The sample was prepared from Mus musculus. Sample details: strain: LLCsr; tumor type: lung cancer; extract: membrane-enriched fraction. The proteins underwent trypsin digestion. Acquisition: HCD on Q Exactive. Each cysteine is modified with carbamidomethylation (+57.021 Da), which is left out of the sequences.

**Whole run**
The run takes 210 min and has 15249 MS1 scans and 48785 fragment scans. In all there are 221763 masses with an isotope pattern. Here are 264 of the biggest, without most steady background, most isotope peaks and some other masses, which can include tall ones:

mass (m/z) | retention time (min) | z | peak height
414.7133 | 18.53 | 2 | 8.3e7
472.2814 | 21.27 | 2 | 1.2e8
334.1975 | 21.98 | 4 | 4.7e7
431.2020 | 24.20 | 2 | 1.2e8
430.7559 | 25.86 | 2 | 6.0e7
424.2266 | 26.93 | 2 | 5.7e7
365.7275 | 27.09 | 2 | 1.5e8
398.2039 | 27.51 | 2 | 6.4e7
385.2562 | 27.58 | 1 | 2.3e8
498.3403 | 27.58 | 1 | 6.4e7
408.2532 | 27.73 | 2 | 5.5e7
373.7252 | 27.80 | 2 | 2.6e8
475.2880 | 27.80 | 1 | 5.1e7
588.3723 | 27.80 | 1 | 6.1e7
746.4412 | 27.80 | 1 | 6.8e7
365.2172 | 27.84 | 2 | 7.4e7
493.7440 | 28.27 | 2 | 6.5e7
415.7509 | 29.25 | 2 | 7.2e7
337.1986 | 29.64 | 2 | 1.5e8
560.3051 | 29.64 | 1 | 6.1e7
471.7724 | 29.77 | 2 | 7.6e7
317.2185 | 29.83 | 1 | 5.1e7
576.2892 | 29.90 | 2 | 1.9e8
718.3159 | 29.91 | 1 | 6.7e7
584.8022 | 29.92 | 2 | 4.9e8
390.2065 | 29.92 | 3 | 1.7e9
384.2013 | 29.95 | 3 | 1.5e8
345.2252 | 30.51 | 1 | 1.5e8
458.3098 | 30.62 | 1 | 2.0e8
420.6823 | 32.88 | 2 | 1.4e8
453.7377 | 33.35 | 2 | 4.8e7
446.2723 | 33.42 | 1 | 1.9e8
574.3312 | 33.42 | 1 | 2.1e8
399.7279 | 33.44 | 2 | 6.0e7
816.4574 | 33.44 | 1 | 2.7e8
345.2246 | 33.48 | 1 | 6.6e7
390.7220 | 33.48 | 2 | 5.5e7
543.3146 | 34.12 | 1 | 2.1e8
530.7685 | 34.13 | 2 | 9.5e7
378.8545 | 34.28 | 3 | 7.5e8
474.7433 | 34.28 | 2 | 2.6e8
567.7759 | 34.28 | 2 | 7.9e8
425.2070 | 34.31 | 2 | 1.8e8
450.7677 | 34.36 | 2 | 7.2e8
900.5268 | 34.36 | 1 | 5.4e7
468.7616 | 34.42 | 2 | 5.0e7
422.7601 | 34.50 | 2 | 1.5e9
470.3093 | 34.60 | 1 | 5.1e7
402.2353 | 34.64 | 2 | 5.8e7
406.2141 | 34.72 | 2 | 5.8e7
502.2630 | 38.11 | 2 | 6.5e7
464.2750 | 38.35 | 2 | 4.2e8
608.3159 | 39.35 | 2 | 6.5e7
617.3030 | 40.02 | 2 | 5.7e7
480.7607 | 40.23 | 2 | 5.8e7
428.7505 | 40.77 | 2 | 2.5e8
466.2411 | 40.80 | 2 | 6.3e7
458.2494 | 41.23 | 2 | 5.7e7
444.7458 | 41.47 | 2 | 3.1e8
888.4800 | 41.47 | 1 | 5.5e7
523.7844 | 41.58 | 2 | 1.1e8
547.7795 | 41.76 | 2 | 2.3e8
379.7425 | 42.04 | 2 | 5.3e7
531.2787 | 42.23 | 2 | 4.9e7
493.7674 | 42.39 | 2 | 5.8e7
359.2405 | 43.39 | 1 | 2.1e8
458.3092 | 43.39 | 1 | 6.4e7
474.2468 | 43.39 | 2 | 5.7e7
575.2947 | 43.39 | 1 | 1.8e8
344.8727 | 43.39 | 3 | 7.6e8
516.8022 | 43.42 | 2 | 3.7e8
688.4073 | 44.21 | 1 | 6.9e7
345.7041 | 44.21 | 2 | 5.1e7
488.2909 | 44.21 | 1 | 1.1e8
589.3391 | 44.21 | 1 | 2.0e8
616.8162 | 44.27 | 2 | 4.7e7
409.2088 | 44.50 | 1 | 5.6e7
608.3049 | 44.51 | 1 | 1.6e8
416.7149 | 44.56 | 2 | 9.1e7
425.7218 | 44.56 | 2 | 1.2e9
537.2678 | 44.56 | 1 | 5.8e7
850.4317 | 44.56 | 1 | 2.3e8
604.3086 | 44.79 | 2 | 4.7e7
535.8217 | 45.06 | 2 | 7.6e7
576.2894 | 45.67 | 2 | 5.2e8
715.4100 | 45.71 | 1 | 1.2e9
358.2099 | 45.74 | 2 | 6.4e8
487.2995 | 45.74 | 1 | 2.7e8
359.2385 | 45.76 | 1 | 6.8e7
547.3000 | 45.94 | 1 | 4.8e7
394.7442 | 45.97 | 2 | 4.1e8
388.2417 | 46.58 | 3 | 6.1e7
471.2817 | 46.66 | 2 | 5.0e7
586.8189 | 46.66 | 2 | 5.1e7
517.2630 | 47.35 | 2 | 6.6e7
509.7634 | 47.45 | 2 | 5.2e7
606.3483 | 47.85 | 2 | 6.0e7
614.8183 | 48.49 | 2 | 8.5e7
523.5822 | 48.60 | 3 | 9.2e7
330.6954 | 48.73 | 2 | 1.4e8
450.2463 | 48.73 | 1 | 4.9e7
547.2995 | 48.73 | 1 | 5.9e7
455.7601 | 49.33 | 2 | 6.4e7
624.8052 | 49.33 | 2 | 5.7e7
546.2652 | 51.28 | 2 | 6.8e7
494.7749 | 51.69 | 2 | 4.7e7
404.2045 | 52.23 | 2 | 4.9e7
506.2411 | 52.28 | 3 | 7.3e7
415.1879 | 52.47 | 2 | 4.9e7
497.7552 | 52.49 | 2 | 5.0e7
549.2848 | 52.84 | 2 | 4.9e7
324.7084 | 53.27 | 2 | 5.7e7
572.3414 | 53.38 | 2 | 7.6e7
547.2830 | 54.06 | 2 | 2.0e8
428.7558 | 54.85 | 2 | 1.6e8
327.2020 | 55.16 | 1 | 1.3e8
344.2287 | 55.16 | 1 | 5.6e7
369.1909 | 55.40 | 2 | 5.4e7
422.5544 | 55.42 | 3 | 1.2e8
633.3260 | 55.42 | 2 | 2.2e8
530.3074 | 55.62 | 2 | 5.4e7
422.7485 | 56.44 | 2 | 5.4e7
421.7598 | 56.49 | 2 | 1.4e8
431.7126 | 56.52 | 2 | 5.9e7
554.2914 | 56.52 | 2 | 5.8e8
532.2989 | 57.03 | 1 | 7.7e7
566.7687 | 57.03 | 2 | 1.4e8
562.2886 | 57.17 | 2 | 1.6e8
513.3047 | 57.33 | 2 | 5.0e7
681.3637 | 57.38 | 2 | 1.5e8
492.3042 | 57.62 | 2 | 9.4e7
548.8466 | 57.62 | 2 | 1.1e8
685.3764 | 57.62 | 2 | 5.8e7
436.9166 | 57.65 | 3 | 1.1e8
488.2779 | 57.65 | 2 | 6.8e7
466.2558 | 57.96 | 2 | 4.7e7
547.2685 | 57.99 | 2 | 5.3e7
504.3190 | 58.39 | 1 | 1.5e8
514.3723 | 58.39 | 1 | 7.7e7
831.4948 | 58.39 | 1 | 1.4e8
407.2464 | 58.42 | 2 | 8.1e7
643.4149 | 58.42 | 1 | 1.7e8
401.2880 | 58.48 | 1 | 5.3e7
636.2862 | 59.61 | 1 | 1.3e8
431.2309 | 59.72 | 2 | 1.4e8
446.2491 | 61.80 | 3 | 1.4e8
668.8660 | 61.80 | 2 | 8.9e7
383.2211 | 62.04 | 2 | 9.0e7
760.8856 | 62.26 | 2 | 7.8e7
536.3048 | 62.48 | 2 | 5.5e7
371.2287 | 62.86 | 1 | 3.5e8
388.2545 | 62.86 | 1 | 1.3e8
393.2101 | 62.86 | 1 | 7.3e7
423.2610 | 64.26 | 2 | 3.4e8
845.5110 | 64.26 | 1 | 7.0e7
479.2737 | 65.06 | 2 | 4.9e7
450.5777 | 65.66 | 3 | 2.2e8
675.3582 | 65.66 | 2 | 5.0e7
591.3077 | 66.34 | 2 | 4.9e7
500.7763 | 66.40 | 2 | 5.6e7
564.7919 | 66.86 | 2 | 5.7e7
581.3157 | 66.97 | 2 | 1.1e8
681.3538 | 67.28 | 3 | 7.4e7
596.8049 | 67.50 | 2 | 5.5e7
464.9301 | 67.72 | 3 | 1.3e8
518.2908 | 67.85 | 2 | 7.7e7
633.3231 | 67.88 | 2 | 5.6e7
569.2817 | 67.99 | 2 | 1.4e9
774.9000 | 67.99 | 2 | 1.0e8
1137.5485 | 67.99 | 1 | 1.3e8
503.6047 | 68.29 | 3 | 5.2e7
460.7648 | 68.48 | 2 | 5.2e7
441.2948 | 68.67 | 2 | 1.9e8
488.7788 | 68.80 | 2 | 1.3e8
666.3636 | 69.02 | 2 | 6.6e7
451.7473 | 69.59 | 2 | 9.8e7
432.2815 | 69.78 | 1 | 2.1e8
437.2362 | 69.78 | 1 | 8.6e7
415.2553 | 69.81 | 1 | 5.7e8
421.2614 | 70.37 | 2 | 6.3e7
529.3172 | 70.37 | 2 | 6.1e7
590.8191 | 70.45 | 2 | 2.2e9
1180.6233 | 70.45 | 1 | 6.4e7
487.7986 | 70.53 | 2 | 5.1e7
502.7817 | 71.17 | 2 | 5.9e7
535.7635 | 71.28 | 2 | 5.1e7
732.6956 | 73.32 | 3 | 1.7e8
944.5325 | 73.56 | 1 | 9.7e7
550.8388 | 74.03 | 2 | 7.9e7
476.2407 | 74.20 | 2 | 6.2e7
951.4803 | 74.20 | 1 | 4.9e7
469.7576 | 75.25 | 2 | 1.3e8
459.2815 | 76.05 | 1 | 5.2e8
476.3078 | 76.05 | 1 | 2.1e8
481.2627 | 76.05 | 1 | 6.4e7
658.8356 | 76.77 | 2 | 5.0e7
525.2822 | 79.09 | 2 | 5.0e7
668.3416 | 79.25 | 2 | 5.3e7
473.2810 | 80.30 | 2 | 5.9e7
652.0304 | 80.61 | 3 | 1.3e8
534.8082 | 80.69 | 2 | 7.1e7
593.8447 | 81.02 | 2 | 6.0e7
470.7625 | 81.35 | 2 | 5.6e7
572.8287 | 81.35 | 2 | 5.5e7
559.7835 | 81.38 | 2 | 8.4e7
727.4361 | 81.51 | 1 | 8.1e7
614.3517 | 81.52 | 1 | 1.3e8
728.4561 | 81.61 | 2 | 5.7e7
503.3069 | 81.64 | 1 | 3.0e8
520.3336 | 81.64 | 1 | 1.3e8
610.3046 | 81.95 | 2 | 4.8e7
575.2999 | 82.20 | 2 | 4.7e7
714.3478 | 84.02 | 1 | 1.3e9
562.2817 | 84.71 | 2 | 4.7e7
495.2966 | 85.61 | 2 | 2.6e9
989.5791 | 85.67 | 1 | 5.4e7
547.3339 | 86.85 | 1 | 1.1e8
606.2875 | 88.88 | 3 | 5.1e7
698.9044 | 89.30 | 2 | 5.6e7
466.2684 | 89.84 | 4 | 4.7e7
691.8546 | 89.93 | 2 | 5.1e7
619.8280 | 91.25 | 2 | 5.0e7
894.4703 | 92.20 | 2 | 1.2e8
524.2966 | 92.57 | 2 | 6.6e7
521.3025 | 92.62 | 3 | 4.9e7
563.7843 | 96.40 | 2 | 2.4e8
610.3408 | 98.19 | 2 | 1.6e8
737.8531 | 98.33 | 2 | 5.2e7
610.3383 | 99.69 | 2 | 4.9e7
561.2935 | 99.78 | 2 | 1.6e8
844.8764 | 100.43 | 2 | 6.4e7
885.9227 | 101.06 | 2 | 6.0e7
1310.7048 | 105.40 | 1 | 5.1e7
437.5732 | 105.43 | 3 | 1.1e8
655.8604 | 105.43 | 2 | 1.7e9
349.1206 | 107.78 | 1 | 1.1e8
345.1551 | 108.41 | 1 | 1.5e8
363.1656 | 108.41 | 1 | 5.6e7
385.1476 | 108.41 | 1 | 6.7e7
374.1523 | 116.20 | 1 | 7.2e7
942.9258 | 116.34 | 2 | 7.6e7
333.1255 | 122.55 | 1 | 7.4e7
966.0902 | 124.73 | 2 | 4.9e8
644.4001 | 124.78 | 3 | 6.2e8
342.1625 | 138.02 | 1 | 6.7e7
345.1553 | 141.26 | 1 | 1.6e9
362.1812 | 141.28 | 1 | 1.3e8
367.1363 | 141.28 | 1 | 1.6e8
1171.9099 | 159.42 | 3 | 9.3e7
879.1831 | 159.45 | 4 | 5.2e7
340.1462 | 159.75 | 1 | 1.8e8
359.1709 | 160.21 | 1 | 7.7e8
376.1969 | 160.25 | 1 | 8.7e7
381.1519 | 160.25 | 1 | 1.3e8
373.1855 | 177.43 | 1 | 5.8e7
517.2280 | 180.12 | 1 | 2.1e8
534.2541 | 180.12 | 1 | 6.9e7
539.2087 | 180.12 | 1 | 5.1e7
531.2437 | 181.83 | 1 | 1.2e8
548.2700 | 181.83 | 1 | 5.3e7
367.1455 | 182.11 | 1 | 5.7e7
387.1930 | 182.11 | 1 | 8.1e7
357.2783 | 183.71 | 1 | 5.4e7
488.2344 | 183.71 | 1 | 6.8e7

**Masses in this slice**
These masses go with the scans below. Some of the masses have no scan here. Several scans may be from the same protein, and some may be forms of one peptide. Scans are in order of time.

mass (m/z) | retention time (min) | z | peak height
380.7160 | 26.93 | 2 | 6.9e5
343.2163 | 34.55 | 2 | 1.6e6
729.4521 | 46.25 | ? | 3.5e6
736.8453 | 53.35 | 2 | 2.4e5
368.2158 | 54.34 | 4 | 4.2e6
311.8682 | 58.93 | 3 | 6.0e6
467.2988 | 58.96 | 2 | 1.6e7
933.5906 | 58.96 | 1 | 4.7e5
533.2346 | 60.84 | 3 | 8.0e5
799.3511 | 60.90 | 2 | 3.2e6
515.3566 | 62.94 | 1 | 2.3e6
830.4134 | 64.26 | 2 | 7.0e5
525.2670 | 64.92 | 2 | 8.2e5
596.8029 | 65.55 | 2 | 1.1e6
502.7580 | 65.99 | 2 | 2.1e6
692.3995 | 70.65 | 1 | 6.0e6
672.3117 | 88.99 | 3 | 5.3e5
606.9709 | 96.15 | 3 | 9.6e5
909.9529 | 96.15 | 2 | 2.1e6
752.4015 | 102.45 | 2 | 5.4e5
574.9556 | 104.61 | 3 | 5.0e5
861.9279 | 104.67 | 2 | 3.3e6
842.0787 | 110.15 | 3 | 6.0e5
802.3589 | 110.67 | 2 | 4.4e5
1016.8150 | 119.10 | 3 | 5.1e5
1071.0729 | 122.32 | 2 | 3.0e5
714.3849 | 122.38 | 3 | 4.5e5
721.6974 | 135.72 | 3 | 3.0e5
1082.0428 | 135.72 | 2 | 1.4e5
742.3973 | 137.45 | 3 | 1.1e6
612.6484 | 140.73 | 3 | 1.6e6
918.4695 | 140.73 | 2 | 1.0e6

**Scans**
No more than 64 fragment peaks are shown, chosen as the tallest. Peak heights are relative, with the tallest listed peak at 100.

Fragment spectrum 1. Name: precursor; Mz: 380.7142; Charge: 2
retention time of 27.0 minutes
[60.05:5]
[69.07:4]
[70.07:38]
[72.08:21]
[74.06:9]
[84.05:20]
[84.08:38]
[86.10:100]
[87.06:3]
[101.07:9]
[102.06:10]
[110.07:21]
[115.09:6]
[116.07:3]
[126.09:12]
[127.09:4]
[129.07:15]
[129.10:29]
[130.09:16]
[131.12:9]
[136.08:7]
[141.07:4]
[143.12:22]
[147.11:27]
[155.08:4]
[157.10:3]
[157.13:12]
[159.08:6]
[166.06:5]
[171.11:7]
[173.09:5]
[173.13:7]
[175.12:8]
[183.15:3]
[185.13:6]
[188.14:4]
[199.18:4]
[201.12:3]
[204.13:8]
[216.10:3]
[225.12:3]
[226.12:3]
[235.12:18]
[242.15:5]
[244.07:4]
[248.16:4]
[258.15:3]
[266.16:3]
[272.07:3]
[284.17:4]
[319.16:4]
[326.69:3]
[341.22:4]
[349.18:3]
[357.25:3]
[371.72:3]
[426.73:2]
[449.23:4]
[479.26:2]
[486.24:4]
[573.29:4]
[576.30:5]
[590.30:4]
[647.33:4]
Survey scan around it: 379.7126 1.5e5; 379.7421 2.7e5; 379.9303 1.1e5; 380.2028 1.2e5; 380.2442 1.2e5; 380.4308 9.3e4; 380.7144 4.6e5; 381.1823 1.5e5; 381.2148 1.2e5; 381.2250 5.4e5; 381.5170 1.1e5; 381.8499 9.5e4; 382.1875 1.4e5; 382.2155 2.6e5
Peaks accounted for: 147.11: y1 +K | 204.13: y2 +G | 319.16: y3 +D | 576.30: y6 +SAV | 647.33: y7 +A | 185.13: b2 +IA | 129.10: y1-H2O | 130.09: y1-NH3 | 157.13: a2 | 258.15: int. SAV | 60.05: Imm-S | 72.08: Imm-V | 84.08: Imm-K-NH3 | 86.10: Imm-L/I
Top candidate: IASAVDGK
Confidence in the match: 95%
Source protein: Erbin (Erbin, Q80TH2)

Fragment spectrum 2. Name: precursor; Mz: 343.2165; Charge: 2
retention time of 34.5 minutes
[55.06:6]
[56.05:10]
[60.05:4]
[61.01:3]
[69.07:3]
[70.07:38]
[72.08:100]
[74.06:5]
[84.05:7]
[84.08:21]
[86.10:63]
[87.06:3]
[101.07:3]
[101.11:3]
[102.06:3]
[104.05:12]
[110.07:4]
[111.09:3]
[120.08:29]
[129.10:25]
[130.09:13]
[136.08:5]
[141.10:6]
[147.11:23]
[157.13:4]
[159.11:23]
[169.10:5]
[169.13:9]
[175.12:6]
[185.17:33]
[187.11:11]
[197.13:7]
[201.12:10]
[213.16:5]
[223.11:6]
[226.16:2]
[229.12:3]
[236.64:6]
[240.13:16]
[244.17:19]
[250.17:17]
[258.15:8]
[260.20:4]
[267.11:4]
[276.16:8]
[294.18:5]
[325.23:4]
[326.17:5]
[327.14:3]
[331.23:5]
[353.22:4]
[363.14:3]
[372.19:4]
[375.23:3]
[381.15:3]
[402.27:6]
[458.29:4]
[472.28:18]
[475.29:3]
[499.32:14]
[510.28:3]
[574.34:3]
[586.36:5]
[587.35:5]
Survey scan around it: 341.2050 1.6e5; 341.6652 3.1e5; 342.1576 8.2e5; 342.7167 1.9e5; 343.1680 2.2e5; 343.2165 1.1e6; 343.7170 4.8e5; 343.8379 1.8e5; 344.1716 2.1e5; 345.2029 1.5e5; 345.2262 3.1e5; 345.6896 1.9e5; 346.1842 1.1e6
Peaks accounted for: 147.11: y1 +K | 260.20: y2 +L | 331.23: y3 +A | 402.27: y4 +A | 499.32: y5 +P | 250.17: y5²⁺ | 586.36: y6 +S | 187.11: b2 +VS | 129.10: y1-H2O | 130.09: y1-NH3 | 169.10: b2-H2O | 159.11: a2 | 240.13: int. PAA | 353.22: int. PAAL | 60.05: Imm-S | 70.07: Imm-P | 72.08: Imm-V | 84.08: Imm-K-NH3 | 86.10: Imm-L/I | 101.11: Imm-K
Top candidate: VSPAALK
Confidence in the match: 99%
Source protein: Pyrroline-5-carboxylate reductase 2 (Pycr2, Q922Q4)

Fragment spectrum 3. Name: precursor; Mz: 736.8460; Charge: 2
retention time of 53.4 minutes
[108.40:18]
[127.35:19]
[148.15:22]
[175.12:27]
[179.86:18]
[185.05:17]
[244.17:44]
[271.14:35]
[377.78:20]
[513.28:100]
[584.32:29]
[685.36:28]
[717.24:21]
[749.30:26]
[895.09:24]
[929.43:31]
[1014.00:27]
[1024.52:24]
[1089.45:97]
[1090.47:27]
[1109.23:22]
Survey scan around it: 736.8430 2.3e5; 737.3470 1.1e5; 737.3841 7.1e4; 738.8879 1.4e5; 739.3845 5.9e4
Peaks accounted for: 175.12: y1 +R | 513.28: y5 | 584.32: y6 +A | 685.36: y7 +T | 929.43: y9 +ED | 1089.45: y10 +C | 271.14: b3 +VNG
Top candidate: VNGLCEDTAPSPGR
Confidence in the match: 99%
Source protein: Erbin (Erbin, Q80TH2)

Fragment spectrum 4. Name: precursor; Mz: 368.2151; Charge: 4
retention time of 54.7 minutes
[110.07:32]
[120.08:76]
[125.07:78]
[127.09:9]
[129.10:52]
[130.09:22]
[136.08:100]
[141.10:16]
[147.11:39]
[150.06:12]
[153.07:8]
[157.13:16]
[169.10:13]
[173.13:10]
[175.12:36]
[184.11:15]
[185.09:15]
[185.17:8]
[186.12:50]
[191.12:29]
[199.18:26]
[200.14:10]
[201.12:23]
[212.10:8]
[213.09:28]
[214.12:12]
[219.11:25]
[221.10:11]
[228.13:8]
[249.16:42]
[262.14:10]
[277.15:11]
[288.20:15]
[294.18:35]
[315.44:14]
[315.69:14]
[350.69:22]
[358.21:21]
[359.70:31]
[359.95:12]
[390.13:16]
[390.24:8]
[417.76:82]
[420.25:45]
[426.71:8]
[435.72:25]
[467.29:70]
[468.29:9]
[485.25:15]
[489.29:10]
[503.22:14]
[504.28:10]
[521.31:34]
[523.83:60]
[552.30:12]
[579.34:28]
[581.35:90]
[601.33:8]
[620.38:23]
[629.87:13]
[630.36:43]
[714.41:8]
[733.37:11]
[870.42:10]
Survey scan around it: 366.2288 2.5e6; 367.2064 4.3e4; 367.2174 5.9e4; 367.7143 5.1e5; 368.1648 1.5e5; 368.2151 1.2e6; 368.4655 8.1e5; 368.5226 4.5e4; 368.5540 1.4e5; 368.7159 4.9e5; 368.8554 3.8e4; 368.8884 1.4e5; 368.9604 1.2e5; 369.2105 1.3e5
Peaks accounted for: 175.12: y1 +R | 288.20: y2 +I | 579.34: y5 +PGH | 417.76: y7²⁺ +VR | 467.29: y8²⁺ +V | 523.83: y9²⁺ +I | 581.35: y10²⁺ +D | 629.87: y11²⁺ +P | 420.25: y11³⁺ | 315.44: y11⁴⁺ | 212.10: b2 +NP | 184.11: a2 | 110.07: Imm-H | 315.69: y11⁴⁺ iso1
Top candidate: NPPDIVVRPGHIR
Confidence in the match: 99%
Source protein: Myelin protein zero-like protein 1 (Mpzl1, Q3TEW6)

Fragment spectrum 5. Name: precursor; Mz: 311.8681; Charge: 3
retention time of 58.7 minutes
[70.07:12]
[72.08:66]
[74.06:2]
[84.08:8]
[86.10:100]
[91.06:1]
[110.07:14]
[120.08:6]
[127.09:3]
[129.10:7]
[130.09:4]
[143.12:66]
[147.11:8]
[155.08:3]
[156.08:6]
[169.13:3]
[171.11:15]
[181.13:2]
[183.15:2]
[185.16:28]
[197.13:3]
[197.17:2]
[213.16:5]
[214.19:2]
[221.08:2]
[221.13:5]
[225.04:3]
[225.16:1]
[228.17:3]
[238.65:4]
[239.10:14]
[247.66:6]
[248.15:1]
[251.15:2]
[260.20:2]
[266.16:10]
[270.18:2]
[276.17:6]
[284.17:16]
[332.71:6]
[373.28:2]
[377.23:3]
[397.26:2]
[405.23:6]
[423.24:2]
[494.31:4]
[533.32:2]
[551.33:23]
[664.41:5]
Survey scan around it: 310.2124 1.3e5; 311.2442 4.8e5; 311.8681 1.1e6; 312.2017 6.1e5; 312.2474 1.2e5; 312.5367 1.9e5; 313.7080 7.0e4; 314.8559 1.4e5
Peaks accounted for: 147.11: y1 +K | 74.06: y1²⁺ | 284.17: y2 +H | 397.26: y3 +I | 494.31: y4 +P | 247.66: y4²⁺ | 551.33: y5 +G | 276.17: y5²⁺ | 664.41: y6 +L | 332.71: y6²⁺ | 171.11: b2 +GL | 270.18: b3 +V | 129.10: y1-H2O | 130.09: y1-NH3 | 266.16: y2-H2O | 143.12: a2 | 127.09: int. GP-CO | 155.08: int. GP | 185.16: int. LV-CO | 213.16: int. LV | 251.15: int. IH | 405.23: int. GPIH | 70.07: Imm-P | 72.08: Imm-V | 84.08: Imm-K-NH3 | 86.10: Imm-L/I | 110.07: Imm-H
Top candidate: GLVLGPIHK
Confidence in the match: 99%
Source protein: Amino acid transporter heavy chain SLC3A2 (Slc3a2, P10852)

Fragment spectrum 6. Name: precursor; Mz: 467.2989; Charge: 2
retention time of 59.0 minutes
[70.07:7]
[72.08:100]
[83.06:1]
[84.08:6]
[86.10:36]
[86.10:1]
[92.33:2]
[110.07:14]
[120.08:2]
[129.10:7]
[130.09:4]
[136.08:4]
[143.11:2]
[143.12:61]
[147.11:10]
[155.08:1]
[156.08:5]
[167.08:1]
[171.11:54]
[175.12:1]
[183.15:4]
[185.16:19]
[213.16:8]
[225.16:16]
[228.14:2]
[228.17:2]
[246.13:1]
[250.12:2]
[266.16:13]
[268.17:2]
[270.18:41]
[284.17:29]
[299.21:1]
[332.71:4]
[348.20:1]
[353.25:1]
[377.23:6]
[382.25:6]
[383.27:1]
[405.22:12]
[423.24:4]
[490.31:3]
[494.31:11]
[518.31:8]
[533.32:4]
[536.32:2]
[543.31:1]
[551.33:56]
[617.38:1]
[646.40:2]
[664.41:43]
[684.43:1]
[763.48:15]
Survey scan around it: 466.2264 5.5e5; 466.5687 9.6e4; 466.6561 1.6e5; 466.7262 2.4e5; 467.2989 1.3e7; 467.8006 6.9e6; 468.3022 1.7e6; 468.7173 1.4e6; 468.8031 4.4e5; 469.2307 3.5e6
Same neutral mass as scan 5, at another charge and at about the same time. The peaks in common include that scan's b2, b3, y1, y2, y4, y5, y6 and y6²⁺.
Peaks accounted for: 147.11: y1 +K | 284.17: y2 +H | 494.31: y4 +PI | 551.33: y5 +G | 664.41: y6 +L | 332.71: y6²⁺ | 763.48: y7 +V | 382.25: y7²⁺ | 171.11: b2 +GL | 270.18: b3 +V | 383.27: b4 +L | 129.10: y1-H2O | 130.09: y1-NH3 | 266.16: y2-H2O | 143.12: a2 | 155.08: int. GP | 185.16: int. LV-CO | 213.16: int. LV | 268.17: int. LGP | 348.20: int. PIH | 405.22: int. GPIH | 70.07: Imm-P | 72.08: Imm-V | 84.08: Imm-K-NH3 | 86.10: Imm-L/I | 110.07: Imm-H
Top candidate: GLVLGPIHK
Confidence in the match: 99%
Source protein: Amino acid transporter heavy chain SLC3A2 (Slc3a2, P10852)

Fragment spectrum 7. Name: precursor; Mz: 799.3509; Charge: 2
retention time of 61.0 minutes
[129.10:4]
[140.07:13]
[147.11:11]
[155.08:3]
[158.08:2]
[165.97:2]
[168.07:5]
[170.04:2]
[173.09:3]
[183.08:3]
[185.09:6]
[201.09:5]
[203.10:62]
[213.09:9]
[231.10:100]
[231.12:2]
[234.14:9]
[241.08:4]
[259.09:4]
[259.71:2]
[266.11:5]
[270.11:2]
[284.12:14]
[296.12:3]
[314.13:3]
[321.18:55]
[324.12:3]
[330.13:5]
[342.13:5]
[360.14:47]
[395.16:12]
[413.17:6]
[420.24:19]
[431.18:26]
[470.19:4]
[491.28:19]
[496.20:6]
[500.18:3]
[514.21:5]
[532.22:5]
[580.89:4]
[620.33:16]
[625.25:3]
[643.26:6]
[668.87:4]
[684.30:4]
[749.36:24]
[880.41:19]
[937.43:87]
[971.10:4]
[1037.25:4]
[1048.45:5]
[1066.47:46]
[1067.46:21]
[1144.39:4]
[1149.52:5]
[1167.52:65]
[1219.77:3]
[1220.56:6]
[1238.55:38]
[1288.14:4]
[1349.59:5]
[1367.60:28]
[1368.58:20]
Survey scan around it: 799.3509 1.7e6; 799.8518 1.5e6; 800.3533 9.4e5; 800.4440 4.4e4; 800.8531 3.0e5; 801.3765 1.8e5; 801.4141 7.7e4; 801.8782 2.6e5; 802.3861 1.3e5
Peaks accounted for: 147.11: y1 +K | 234.14: y2 +S | 321.18: y3 +S | 420.24: y4 +V | 491.28: y5 +A | 620.33: y6 +E | 749.36: y7 +E | 880.41: y8 +M | 937.43: y9 +G | 1066.47: y10 +E | 1167.52: y11 +T | 1238.55: y12 +A | 1367.60: y13 +E | 684.30: y13²⁺ | 231.10: b2 +TE | 360.14: b3 +E | 431.18: b4 +A | 532.22: b5 +T | 129.10: y1-H2O | 1048.45: y10-H2O | 1149.52: y11-H2O | 1220.56: y12-H2O | 1349.59: y13-H2O | 213.09: b2-H2O | 342.13: b3-H2O | 413.17: b4-H2O | 514.21: b5-H2O | 643.26: b6-H2O | 203.10: a2 | 155.08: int. AT-H2O | 173.09: int. AT | 183.08: int. EA-H2O | 201.09: int. EA | 241.08: int. EE-H2O | 259.09: int. EE | 330.13: int. EEA
Top candidate: TEEATEGMEEAVSSK
Confidence in the match: 99%
Source protein: Nucleolar RNA helicase 2 (Ddx21, Q9JIK5)

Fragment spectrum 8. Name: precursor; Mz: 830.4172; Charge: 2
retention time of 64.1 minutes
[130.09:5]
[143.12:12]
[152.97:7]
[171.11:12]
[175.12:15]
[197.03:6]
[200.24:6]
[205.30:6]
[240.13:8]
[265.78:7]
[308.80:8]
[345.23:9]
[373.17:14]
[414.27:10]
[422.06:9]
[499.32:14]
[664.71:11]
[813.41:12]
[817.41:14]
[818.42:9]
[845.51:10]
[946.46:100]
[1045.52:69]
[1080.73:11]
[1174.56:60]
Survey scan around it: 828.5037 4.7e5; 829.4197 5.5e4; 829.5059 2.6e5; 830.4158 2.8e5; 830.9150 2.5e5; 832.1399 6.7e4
Peaks accounted for: 175.12: y1 +R | 345.23: y3 +AV | 817.41: y7 | 946.46: y8 +E | 1045.52: y9 +V | 1174.56: y10 +E | 171.11: b2 +VA | 373.17: b4 +SD | 240.13: b3-H2O | 143.12: a2
Top candidate: VASDLEVEQNTEAVR
Confidence in the match: 99%
Source protein: Anillin (Anln, Q8K298)

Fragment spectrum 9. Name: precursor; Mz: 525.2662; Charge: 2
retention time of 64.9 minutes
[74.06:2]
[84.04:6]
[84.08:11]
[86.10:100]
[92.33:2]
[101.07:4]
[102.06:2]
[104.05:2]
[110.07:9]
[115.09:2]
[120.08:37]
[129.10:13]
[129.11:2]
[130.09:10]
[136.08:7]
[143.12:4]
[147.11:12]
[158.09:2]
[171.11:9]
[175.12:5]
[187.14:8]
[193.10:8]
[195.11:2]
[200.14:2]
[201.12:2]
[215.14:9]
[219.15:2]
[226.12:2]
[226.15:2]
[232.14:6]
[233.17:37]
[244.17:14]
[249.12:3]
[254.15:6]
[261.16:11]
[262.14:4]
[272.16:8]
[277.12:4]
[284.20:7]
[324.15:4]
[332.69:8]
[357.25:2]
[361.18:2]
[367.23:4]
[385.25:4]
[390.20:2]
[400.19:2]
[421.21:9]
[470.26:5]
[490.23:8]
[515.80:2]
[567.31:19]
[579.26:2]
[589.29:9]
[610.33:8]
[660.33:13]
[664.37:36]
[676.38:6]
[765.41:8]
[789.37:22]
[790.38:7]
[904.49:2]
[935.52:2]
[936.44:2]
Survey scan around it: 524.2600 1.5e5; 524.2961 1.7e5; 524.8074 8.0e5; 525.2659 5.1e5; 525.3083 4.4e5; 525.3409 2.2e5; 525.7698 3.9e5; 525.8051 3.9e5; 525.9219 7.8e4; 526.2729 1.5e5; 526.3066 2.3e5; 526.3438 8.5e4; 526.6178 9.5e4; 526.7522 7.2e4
Peaks accounted for: 175.12: y1 +R | 232.14: y2 +G | 361.18: y3 +E | 490.23: y4 +E | 589.29: y5 +V | 660.33: y6 +A | 789.37: y7 +E | 936.44: y8 +F | 261.16: b2 +LF | 390.20: b3 +E | 158.09: y1-NH3 | 233.17: a2 | 143.12: int. AV-CO | 171.11: int. AV | 249.12: int. FE-CO | 277.12: int. FE | 84.04: Imm-E-H2O | 86.10: Imm-L/I | 102.06: Imm-E | 120.08: Imm-F
Top candidate: LFEAVEEGR
Confidence in the match: 99%
Source protein: U4/U6 small nuclear ribonucleoprotein Prp3 (Prpf3, Q922U1)

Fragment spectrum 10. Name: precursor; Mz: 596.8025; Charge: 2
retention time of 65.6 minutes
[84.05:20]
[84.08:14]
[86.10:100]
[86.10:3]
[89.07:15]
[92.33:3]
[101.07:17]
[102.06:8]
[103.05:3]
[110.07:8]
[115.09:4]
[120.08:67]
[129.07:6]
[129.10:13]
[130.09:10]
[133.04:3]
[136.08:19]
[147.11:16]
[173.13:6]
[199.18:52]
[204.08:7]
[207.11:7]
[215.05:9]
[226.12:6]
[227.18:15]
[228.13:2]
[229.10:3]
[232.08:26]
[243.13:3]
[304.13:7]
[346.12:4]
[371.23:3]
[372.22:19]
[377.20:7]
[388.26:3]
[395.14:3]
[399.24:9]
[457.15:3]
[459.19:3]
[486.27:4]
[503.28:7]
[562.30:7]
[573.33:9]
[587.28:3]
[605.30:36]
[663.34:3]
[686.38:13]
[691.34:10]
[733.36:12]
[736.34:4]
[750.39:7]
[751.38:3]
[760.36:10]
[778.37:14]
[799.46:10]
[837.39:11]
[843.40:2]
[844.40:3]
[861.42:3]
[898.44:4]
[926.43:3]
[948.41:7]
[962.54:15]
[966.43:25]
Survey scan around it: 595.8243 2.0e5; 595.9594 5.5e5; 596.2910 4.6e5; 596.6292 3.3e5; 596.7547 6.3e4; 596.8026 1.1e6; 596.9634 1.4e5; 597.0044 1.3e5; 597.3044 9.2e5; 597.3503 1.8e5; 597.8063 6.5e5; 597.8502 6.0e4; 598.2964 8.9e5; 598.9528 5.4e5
Peaks accounted for: 147.11: y1 +K | 377.20: y3 +TE | 605.30: y5 +PM | 736.34: y6 +M | 837.39: y7 +T | 966.43: y8 +E | 227.18: b2 +II | 129.10: y1-H2O | 130.09: y1-NH3 | 948.41: y8-H2O | 199.18: a2 | 459.19: int. ETMP | 84.05: Imm-E-H2O | 84.08: Imm-K-NH3 | 86.10: Imm-L/I | 102.06: Imm-E
Top candidate: IIETMPMTEK
Confidence in the match: 99%
Source protein: Acyl-CoA-binding domain-containing protein 5 (Acbd5, Q5XG73)

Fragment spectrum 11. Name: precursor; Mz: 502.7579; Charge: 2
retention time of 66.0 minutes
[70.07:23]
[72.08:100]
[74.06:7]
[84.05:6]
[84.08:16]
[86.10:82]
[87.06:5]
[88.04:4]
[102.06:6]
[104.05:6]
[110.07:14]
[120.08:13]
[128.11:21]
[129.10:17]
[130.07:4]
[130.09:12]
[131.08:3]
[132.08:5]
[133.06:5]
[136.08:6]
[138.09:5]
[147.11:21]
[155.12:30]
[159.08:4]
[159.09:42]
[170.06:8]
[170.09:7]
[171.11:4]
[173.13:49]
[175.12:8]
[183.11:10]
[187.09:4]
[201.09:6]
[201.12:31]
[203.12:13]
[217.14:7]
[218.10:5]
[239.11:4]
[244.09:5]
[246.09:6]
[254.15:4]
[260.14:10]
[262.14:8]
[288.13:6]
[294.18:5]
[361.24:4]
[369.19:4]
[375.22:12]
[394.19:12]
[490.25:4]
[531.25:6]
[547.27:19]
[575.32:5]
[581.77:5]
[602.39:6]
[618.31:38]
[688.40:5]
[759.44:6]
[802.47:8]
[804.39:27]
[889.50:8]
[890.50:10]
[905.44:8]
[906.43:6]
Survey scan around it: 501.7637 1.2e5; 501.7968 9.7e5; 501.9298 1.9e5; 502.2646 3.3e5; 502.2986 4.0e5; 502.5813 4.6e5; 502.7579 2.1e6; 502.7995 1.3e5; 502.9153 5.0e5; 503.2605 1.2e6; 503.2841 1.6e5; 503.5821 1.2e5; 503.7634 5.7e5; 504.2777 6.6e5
Peaks accounted for: 147.11: y1 +K | 262.14: y2 +D | 375.22: y3 +L | 490.25: y4 +D | 547.27: y5 +G | 618.31: y6 +A | 804.39: y7 +W | 905.44: y8 +T | 201.12: b2 +VT | 129.10: y1-H2O | 130.09: y1-NH3 | 394.19: y7-NH3²⁺ | 183.11: b2-H2O | 369.19: b3-H2O | 173.13: a2 | 244.09: int. AGD | 260.14: int. TW-CO | 288.13: int. TW | 72.08: Imm-V | 74.06: Imm-T | 84.08: Imm-K-NH3 | 86.10: Imm-L/I | 88.04: Imm-D | 159.09: Imm-W
Top candidate: VTWAGDLDK
Confidence in the match: 99%
Source protein: Myelin protein zero-like protein 1 (Mpzl1, Q3TEW6)
Probably co-isolated: LSAELQLTK, 2+, precursor 501.80. Ions: 361.24: y3 | 602.39: y5 | 802.47: y7 | 889.50: y8

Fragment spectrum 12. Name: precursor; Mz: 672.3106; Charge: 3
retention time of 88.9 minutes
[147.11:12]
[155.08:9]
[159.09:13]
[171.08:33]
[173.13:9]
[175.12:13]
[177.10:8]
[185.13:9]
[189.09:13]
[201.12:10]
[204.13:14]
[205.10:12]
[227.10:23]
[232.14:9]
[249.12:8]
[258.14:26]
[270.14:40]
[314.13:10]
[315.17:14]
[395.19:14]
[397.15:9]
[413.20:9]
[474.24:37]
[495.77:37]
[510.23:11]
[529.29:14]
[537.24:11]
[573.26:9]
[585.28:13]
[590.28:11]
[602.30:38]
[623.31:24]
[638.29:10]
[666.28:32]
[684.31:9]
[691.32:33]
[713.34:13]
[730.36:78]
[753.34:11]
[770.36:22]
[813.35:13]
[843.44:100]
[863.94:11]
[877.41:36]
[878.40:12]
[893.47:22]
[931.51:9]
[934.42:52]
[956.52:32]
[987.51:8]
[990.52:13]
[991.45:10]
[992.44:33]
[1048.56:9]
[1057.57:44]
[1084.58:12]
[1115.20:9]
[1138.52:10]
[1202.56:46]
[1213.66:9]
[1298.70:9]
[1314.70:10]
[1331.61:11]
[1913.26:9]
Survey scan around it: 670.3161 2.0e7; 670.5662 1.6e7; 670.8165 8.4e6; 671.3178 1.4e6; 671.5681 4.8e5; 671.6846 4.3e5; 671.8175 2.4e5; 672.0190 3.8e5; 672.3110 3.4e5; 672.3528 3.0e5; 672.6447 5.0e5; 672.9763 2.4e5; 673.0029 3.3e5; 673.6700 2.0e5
Peaks accounted for: 147.11: y1 +K | 204.13: y2 +G | 590.28: y5 +QEE | 691.32: y6 +T | 877.41: y7 +W | 992.44: y8 +D | 1202.56: y10 +PL | 1331.61: y11 +E | 934.42: y17²⁺ | 205.10: b2 +FG | 684.31: b7 | 813.35: b8 +E | 1138.52: b11 +PLD | 713.34: b13²⁺ +WT | 315.17: y3-H2O | 573.26: y5-NH3 | 177.10: a2 | 159.09: Imm-W
Top candidate: FGGDGLHEPLDWTQEEGK
Confidence in the match: 99%
Source protein: Pseudouridylate synthase 1 homolog (Pus1, Q9WU56)
Probably co-isolated: STVPESVTQQILQQNQGR, 3+, precursor 671.69. Ions: 175.12: y1 | 189.09: b2 | 232.14: y2 | 474.24: y4 | 602.30: y5 | 730.36: y6 | 843.44: y7 | 956.52: y8

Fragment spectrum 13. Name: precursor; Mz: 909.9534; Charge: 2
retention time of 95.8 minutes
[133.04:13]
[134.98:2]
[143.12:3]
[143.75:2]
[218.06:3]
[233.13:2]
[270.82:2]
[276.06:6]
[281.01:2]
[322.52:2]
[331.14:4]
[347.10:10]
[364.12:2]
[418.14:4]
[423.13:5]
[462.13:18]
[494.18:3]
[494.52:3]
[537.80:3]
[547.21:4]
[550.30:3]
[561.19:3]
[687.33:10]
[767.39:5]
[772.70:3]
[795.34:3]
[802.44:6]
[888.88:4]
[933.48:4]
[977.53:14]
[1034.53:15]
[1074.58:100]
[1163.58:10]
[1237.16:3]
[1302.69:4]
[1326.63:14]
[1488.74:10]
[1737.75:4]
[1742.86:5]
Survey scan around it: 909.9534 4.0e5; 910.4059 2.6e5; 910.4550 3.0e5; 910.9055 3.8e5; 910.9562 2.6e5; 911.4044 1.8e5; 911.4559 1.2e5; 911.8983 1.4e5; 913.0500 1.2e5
Peaks accounted for: 767.39: y6 | 977.53: y8 +PL | 1074.58: y9 +P | 537.80: y9²⁺ | 1302.69: y11 +DL | 331.14: b3 +AVC | 143.12: a2 | 218.06: int. CG | 347.10: int. CGE | 462.13: int. CGED | 687.33: int. PPLTYD | 133.04: Imm-C(cam)
Top candidate: AVCGEDLPPLTYDQLK
Confidence in the match: 90%
Source protein: Lanosterol 14-alpha demethylase (Cyp51a1, Q8K0C4)

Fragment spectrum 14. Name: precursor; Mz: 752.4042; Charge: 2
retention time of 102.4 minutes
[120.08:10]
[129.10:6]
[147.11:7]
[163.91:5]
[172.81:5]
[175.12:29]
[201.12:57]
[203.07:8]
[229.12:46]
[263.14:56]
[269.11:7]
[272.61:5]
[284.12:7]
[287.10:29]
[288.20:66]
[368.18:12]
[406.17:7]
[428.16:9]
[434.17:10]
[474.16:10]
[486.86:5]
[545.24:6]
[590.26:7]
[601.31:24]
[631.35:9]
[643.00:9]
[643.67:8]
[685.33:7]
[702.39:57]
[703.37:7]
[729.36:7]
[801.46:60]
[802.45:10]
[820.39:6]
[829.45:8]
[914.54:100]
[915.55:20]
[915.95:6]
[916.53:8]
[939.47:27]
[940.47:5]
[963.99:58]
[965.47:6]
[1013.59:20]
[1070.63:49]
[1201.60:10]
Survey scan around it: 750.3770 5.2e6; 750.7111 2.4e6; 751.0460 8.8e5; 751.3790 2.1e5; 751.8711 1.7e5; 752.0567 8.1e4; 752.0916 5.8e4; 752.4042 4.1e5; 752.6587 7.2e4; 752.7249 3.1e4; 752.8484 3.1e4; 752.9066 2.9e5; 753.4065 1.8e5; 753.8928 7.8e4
Peaks accounted for: 175.12: y1 +R | 631.35: y6 | 702.39: y7 +A | 801.46: y8 +V | 914.54: y9 +L | 1070.63: y11 +GV | 287.10: b3 +N(deam)GN | 434.17: b4 +F | 590.26: b6 +GV | 474.16: b5-NH3 | 685.33: b7-H2O | 406.17: a4 | 120.08: Imm-F
Top candidate: N(deam)GNFGVLVATNVAAR
Confidence in the match: 85%
Competing matches: NGN(deam)FGVLVATNVAAR (10%)
Localization is not certain.
Source protein: Nucleolar RNA helicase 2 (Ddx21, Q9JIK5)

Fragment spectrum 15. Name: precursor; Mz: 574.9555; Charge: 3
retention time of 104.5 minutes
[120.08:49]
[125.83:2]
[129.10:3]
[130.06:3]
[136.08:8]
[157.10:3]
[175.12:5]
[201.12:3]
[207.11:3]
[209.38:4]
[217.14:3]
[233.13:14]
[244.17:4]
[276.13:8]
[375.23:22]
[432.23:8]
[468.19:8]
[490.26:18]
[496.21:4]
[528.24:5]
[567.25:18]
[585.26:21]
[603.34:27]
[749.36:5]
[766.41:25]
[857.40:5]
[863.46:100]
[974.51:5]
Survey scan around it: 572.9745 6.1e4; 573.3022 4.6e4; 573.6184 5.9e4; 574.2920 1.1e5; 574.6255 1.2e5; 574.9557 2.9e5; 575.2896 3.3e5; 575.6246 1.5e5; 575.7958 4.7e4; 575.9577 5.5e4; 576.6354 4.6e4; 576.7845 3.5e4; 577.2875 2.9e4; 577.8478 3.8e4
Peaks accounted for: 175.12: y1 +R | 375.23: y3 +SL | 490.26: y4 +D | 603.34: y5 +L | 766.41: y6 +Y | 863.46: y7 +P | 432.23: y7²⁺ | 157.10: b2 +VG | 585.26: b8 | 496.21: b7-H2O | 567.25: b8-H2O | 129.10: a2 | 201.12: int. SL | 276.13: int. FQ | 120.08: Imm-F | 136.08: Imm-Y
Top candidate: VGDGAGGAFQPYLDSLR
Confidence in the match: 99%
Source protein: Signal recognition particle receptor subunit beta (Srprb, P47758)

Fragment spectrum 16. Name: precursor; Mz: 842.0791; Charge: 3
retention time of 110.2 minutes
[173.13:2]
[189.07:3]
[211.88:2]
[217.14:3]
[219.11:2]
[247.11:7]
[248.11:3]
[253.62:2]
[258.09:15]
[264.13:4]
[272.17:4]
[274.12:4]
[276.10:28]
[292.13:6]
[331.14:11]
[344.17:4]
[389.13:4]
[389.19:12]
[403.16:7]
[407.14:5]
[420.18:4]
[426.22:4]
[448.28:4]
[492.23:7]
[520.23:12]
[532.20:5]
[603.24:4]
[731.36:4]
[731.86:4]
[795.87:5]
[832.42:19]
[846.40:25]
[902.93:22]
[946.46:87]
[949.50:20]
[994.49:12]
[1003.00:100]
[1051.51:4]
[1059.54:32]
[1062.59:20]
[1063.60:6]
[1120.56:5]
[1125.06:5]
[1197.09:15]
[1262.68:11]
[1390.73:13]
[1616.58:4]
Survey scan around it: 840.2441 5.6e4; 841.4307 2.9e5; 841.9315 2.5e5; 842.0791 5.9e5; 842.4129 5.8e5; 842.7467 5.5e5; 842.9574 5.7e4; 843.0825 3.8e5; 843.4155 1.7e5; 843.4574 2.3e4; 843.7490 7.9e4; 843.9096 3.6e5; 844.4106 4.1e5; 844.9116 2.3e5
Peaks accounted for: 272.17: y2 +PR | 731.36: y12²⁺ | 795.87: y13²⁺ +E | 846.40: y14²⁺ +T | 902.93: y15²⁺ +L | 946.46: y16²⁺ +S | 1003.00: y17²⁺ +I | 1059.54: y18²⁺ +I | 1125.06: y19²⁺ +M | 1197.09: y21²⁺ +GS | 189.07: b2 +MG | 276.10: b3 +S | 407.14: b4 +M | 520.23: b5 +I | 994.49: y17-NH3²⁺ | 258.09: b3-H2O | 389.13: b4-H2O | 248.11: a3 | 331.14: int. VCA | 389.19: int. GSMI | 731.86: y12²⁺ iso1
Top candidate: MGSMIISLTETVCATNLCNRPR
Confidence in the match: 99%
Source protein: Urokinase plasminogen activator surface receptor (Plaur, P35456)

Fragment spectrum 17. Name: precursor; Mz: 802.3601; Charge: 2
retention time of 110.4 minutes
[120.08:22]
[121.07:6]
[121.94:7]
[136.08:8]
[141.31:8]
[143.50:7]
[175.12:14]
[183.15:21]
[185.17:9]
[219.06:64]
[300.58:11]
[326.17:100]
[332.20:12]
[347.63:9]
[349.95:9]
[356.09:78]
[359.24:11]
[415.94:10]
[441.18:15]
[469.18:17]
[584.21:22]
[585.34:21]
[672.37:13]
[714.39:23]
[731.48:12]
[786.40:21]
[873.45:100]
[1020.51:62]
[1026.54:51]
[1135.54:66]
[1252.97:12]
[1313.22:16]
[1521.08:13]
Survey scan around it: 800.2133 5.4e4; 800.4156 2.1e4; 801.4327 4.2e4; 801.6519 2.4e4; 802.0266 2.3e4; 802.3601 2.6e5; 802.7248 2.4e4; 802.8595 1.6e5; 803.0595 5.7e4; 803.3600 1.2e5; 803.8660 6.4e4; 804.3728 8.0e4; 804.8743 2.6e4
Peaks accounted for: none
Top candidate: unassigned

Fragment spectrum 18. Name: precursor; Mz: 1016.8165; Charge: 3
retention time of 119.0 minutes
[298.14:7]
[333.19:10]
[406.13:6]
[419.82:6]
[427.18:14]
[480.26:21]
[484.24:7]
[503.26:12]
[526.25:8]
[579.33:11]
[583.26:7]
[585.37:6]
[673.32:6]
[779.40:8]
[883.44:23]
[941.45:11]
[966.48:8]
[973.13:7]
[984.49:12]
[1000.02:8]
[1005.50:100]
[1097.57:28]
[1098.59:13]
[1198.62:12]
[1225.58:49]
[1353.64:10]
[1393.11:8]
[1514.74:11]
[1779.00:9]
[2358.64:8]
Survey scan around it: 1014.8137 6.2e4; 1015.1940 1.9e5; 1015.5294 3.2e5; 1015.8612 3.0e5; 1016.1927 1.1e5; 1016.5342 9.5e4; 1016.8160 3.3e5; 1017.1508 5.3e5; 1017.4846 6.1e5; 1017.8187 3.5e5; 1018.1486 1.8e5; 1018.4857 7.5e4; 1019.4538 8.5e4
Peaks accounted for: 333.19: y2 +WK | 480.26: y3 +F | 579.33: y4 +V | 779.40: y6 +AE | 1005.50: y8 +PE | 503.26: y8²⁺ | 1225.58: y10 +GY | 1353.64: y11 +Q | 883.44: b8 | 984.49: b9 +T | 1097.57: b10 +I | 1198.62: b11 +T | 966.48: b9-H2O | 484.24: b9-NH3²⁺ | 298.14: int. PEA | 427.18: int. PEAE | 673.32: int. PEAEVF
Top candidate: DLRPGNMVTITCSSYQGYPEAEVFWK
Confidence in the match: 90%
Source protein: CD276 antigen (Cd276, Q8VE98)

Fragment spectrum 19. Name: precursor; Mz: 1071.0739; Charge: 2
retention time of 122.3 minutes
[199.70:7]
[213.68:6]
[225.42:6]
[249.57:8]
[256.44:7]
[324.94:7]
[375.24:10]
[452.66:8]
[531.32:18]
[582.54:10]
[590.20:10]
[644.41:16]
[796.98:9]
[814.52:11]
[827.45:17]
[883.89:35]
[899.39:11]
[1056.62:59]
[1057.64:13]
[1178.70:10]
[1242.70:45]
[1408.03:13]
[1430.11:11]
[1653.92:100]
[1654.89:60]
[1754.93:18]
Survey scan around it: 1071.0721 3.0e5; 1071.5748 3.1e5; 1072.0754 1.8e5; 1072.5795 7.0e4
Peaks accounted for: 375.24: y3 +SIR | 531.32: y5 +GV | 644.41: y6 +L | 814.52: y8 +GL | 1056.62: y11 +GGQ | 1242.70: y12 +W | 1653.92: y16 | 827.45: y16²⁺ | 1754.93: y17 +T
Top candidate: EASVTPSNLWGGQGLLGVSIR
Confidence in the match: 90%
Source protein: Golgi reassembly-stacking protein 2 (Gorasp2, Q99JX3)

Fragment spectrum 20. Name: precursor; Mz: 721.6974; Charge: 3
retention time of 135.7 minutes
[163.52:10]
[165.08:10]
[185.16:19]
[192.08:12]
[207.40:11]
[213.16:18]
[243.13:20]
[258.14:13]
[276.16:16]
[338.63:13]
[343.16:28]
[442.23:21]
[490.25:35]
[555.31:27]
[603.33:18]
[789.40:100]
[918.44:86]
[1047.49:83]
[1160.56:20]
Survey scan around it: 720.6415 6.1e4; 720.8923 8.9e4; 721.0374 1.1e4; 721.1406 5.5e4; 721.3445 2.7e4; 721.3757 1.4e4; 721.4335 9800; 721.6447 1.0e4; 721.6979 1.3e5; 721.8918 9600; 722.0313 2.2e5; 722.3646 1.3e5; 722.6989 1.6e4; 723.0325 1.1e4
Peaks accounted for: 276.16: y2 +EK | 490.25: y4 +DV | 603.33: y5 +L | 918.44: y8 +EGE | 1047.49: y9 +E | 1160.56: y10 +L | 213.16: b2 +VI | 442.23: b4 +ND | 555.31: b5 +I | 789.40: b7 +FS | 258.14: y2-H2O | 185.16: a2 | 243.13: int. LE | 343.16: int. IND
Top candidate: VINDIFSDVLEEGELDVEK
Confidence in the match: 99%
Source protein: Anillin (Anln, Q8K298)

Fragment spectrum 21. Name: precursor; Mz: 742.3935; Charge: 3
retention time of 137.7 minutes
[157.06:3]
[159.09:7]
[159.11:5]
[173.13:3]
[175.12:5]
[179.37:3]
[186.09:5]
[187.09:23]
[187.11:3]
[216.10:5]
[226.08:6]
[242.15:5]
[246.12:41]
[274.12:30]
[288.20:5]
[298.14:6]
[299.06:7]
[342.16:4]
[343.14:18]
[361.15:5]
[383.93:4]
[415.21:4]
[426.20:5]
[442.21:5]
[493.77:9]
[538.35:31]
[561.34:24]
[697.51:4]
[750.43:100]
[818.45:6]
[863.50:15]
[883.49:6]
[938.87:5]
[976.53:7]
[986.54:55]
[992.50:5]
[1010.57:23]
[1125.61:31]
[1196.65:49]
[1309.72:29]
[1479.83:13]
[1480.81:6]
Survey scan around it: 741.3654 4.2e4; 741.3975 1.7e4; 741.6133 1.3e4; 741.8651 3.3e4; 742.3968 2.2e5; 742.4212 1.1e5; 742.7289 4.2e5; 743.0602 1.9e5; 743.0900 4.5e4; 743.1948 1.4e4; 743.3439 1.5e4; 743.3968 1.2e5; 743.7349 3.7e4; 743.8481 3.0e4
Peaks accounted for: 175.12: y1 +R | 288.20: y2 +L | 538.35: y4 +HL | 750.43: y6 +PD | 863.50: y7 +I | 1010.57: y8 +F | 1125.61: y9 +D | 1196.65: y10 +A | 1309.72: y11 +L | 1479.83: y13 +GL | 883.49: y16²⁺ +SQA | 976.53: y18²⁺ +SV | 274.12: b2 +SW | 361.15: b3 +S | 343.14: b3-H2O | 442.21: b4-H2O | 246.12: a2 | 159.11: int. SV-CO | 187.11: int. SV | 216.10: int. SQ | 242.15: int. AGL | 159.09: Imm-W
Top candidate: SWSVSQAGLLADFIPDHLLR
Confidence in the match: 99%
Source protein: Amino acid transporter heavy chain SLC3A2 (Slc3a2, P10852)

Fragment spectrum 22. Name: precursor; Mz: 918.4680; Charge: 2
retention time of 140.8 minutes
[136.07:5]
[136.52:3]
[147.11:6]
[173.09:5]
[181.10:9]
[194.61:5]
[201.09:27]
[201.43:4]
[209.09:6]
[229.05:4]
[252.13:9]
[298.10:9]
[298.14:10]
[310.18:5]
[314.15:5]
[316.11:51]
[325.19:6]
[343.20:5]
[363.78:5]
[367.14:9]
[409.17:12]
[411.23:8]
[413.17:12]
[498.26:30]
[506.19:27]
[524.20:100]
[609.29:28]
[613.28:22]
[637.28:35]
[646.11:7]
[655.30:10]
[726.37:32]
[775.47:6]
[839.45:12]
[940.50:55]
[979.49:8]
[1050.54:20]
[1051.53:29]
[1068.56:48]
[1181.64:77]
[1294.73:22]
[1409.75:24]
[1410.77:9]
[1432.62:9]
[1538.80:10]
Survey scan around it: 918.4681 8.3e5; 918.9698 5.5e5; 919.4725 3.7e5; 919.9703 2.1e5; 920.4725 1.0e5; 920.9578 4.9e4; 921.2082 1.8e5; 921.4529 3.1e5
Peaks accounted for: 147.11: y1 +K | 310.18: y2 +Y | 411.23: y3 +T | 498.26: y4 +S | 613.28: y5 +D | 726.37: y6 +L | 839.45: y7 +L | 940.50: y8 +T | 1068.56: y9 +Q | 1181.64: y10 +L | 1294.73: y11 +I | 1409.75: y12 +D | 1538.80: y13 +E | 298.14: b3 +EPA | 655.30: b6 +EDI | 1050.54: y9-H2O | 1051.53: y9-NH3 | 209.09: b2-H2O | 409.17: b4-H2O | 524.20: b5-H2O | 637.28: b6-H2O | 173.09: int. AE-CO | 201.09: int. AE | 298.10: int. AED-H2O | 316.11: int. AED | 343.20: int. LQT | 413.17: int. PAED | 136.07: Imm-Y
Top candidate: EPAEDILQTLLDSTYK
Confidence in the match: 99%
Source protein: Lanosterol 14-alpha demethylase (Cyp51a1, Q8K0C4)

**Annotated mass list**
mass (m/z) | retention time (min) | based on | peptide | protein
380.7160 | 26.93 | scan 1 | IASAVDGK | Erbin
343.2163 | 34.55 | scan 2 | VSPAALK | Pycr2
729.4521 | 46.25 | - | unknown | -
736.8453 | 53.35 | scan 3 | VNGLCEDTAPSPGR | Erbin
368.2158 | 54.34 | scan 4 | NPPDIVVRPGHIR | Mpzl1
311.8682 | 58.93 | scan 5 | GLVLGPIHK | Slc3a2
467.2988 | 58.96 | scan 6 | GLVLGPIHK | Slc3a2
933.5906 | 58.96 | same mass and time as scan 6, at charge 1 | GLVLGPIHK | Slc3a2
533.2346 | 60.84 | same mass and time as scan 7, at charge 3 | TEEATEGMEEAVSSK | Ddx21
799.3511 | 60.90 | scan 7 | TEEATEGMEEAVSSK | Ddx21
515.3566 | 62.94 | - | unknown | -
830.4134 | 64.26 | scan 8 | VASDLEVEQNTEAVR | Anln
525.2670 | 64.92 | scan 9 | LFEAVEEGR | Prpf3
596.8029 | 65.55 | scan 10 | IIETMPMTEK | Acbd5
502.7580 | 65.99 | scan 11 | VTWAGDLDK | Mpzl1
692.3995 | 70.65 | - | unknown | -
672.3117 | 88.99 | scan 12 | FGGDGLHEPLDWTQEEGK | Pus1
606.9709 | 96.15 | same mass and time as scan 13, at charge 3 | AVCGEDLPPLTYDQLK | Cyp51a1
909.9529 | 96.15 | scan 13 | AVCGEDLPPLTYDQLK | Cyp51a1
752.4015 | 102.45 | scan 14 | N(deam)GNFGVLVATNVAAR (site uncertain) | Ddx21
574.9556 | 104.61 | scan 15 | VGDGAGGAFQPYLDSLR | Srprb
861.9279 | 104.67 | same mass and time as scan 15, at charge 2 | VGDGAGGAFQPYLDSLR | Srprb
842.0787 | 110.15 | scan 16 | MGSMIISLTETVCATNLCNRPR | Plaur
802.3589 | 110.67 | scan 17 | unknown | -
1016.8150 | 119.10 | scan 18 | DLRPGNMVTITCSSYQGYPEAEVFWK | Cd276
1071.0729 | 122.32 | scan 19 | EASVTPSNLWGGQGLLGVSIR | Gorasp2
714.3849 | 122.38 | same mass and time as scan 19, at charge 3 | EASVTPSNLWGGQGLLGVSIR | Gorasp2
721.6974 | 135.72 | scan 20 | VINDIFSDVLEEGELDVEK | Anln
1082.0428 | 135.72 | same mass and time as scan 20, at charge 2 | VINDIFSDVLEEGELDVEK | Anln
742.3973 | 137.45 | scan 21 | SWSVSQAGLLADFIPDHLLR | Slc3a2
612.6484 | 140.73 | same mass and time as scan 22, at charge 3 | EPAEDILQTLLDSTYK | Cyp51a1
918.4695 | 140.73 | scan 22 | EPAEDILQTLLDSTYK | Cyp51a1

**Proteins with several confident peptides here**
- Scans 1 and 3: 2 peptides of Erbin (Erbin, Q80TH2). These scans cover residues 819-832 and 898-905 of its 1402 residues.
- Scans 4 and 11: 2 peptides of Myelin protein zero-like protein 1 (Mpzl1, Q3TEW6). These scans cover residues 107-115 and 139-151 of its 270 residues.
- Scans 5, 6 and 21: 2 peptides of Amino acid transporter heavy chain SLC3A2 (Slc3a2, P10852). These scans cover residues 151-159 and 326-345 of its 526 residues.
- Scans 7 and 14: 2 peptides of Nucleolar RNA helicase 2 (Ddx21, Q9JIK5). These scans cover residues 40-54 and 557-571 of its 851 residues.
- Scans 8 and 20: 2 peptides of Anillin (Anln, Q8K298). These scans cover residues 529-543 and 559-577 of its 1121 residues.
- Scans 13 and 22: 2 peptides of Lanosterol 14-alpha demethylase (Cyp51a1, Q8K0C4). These scans cover residues 276-291 and 343-358 of its 503 residues.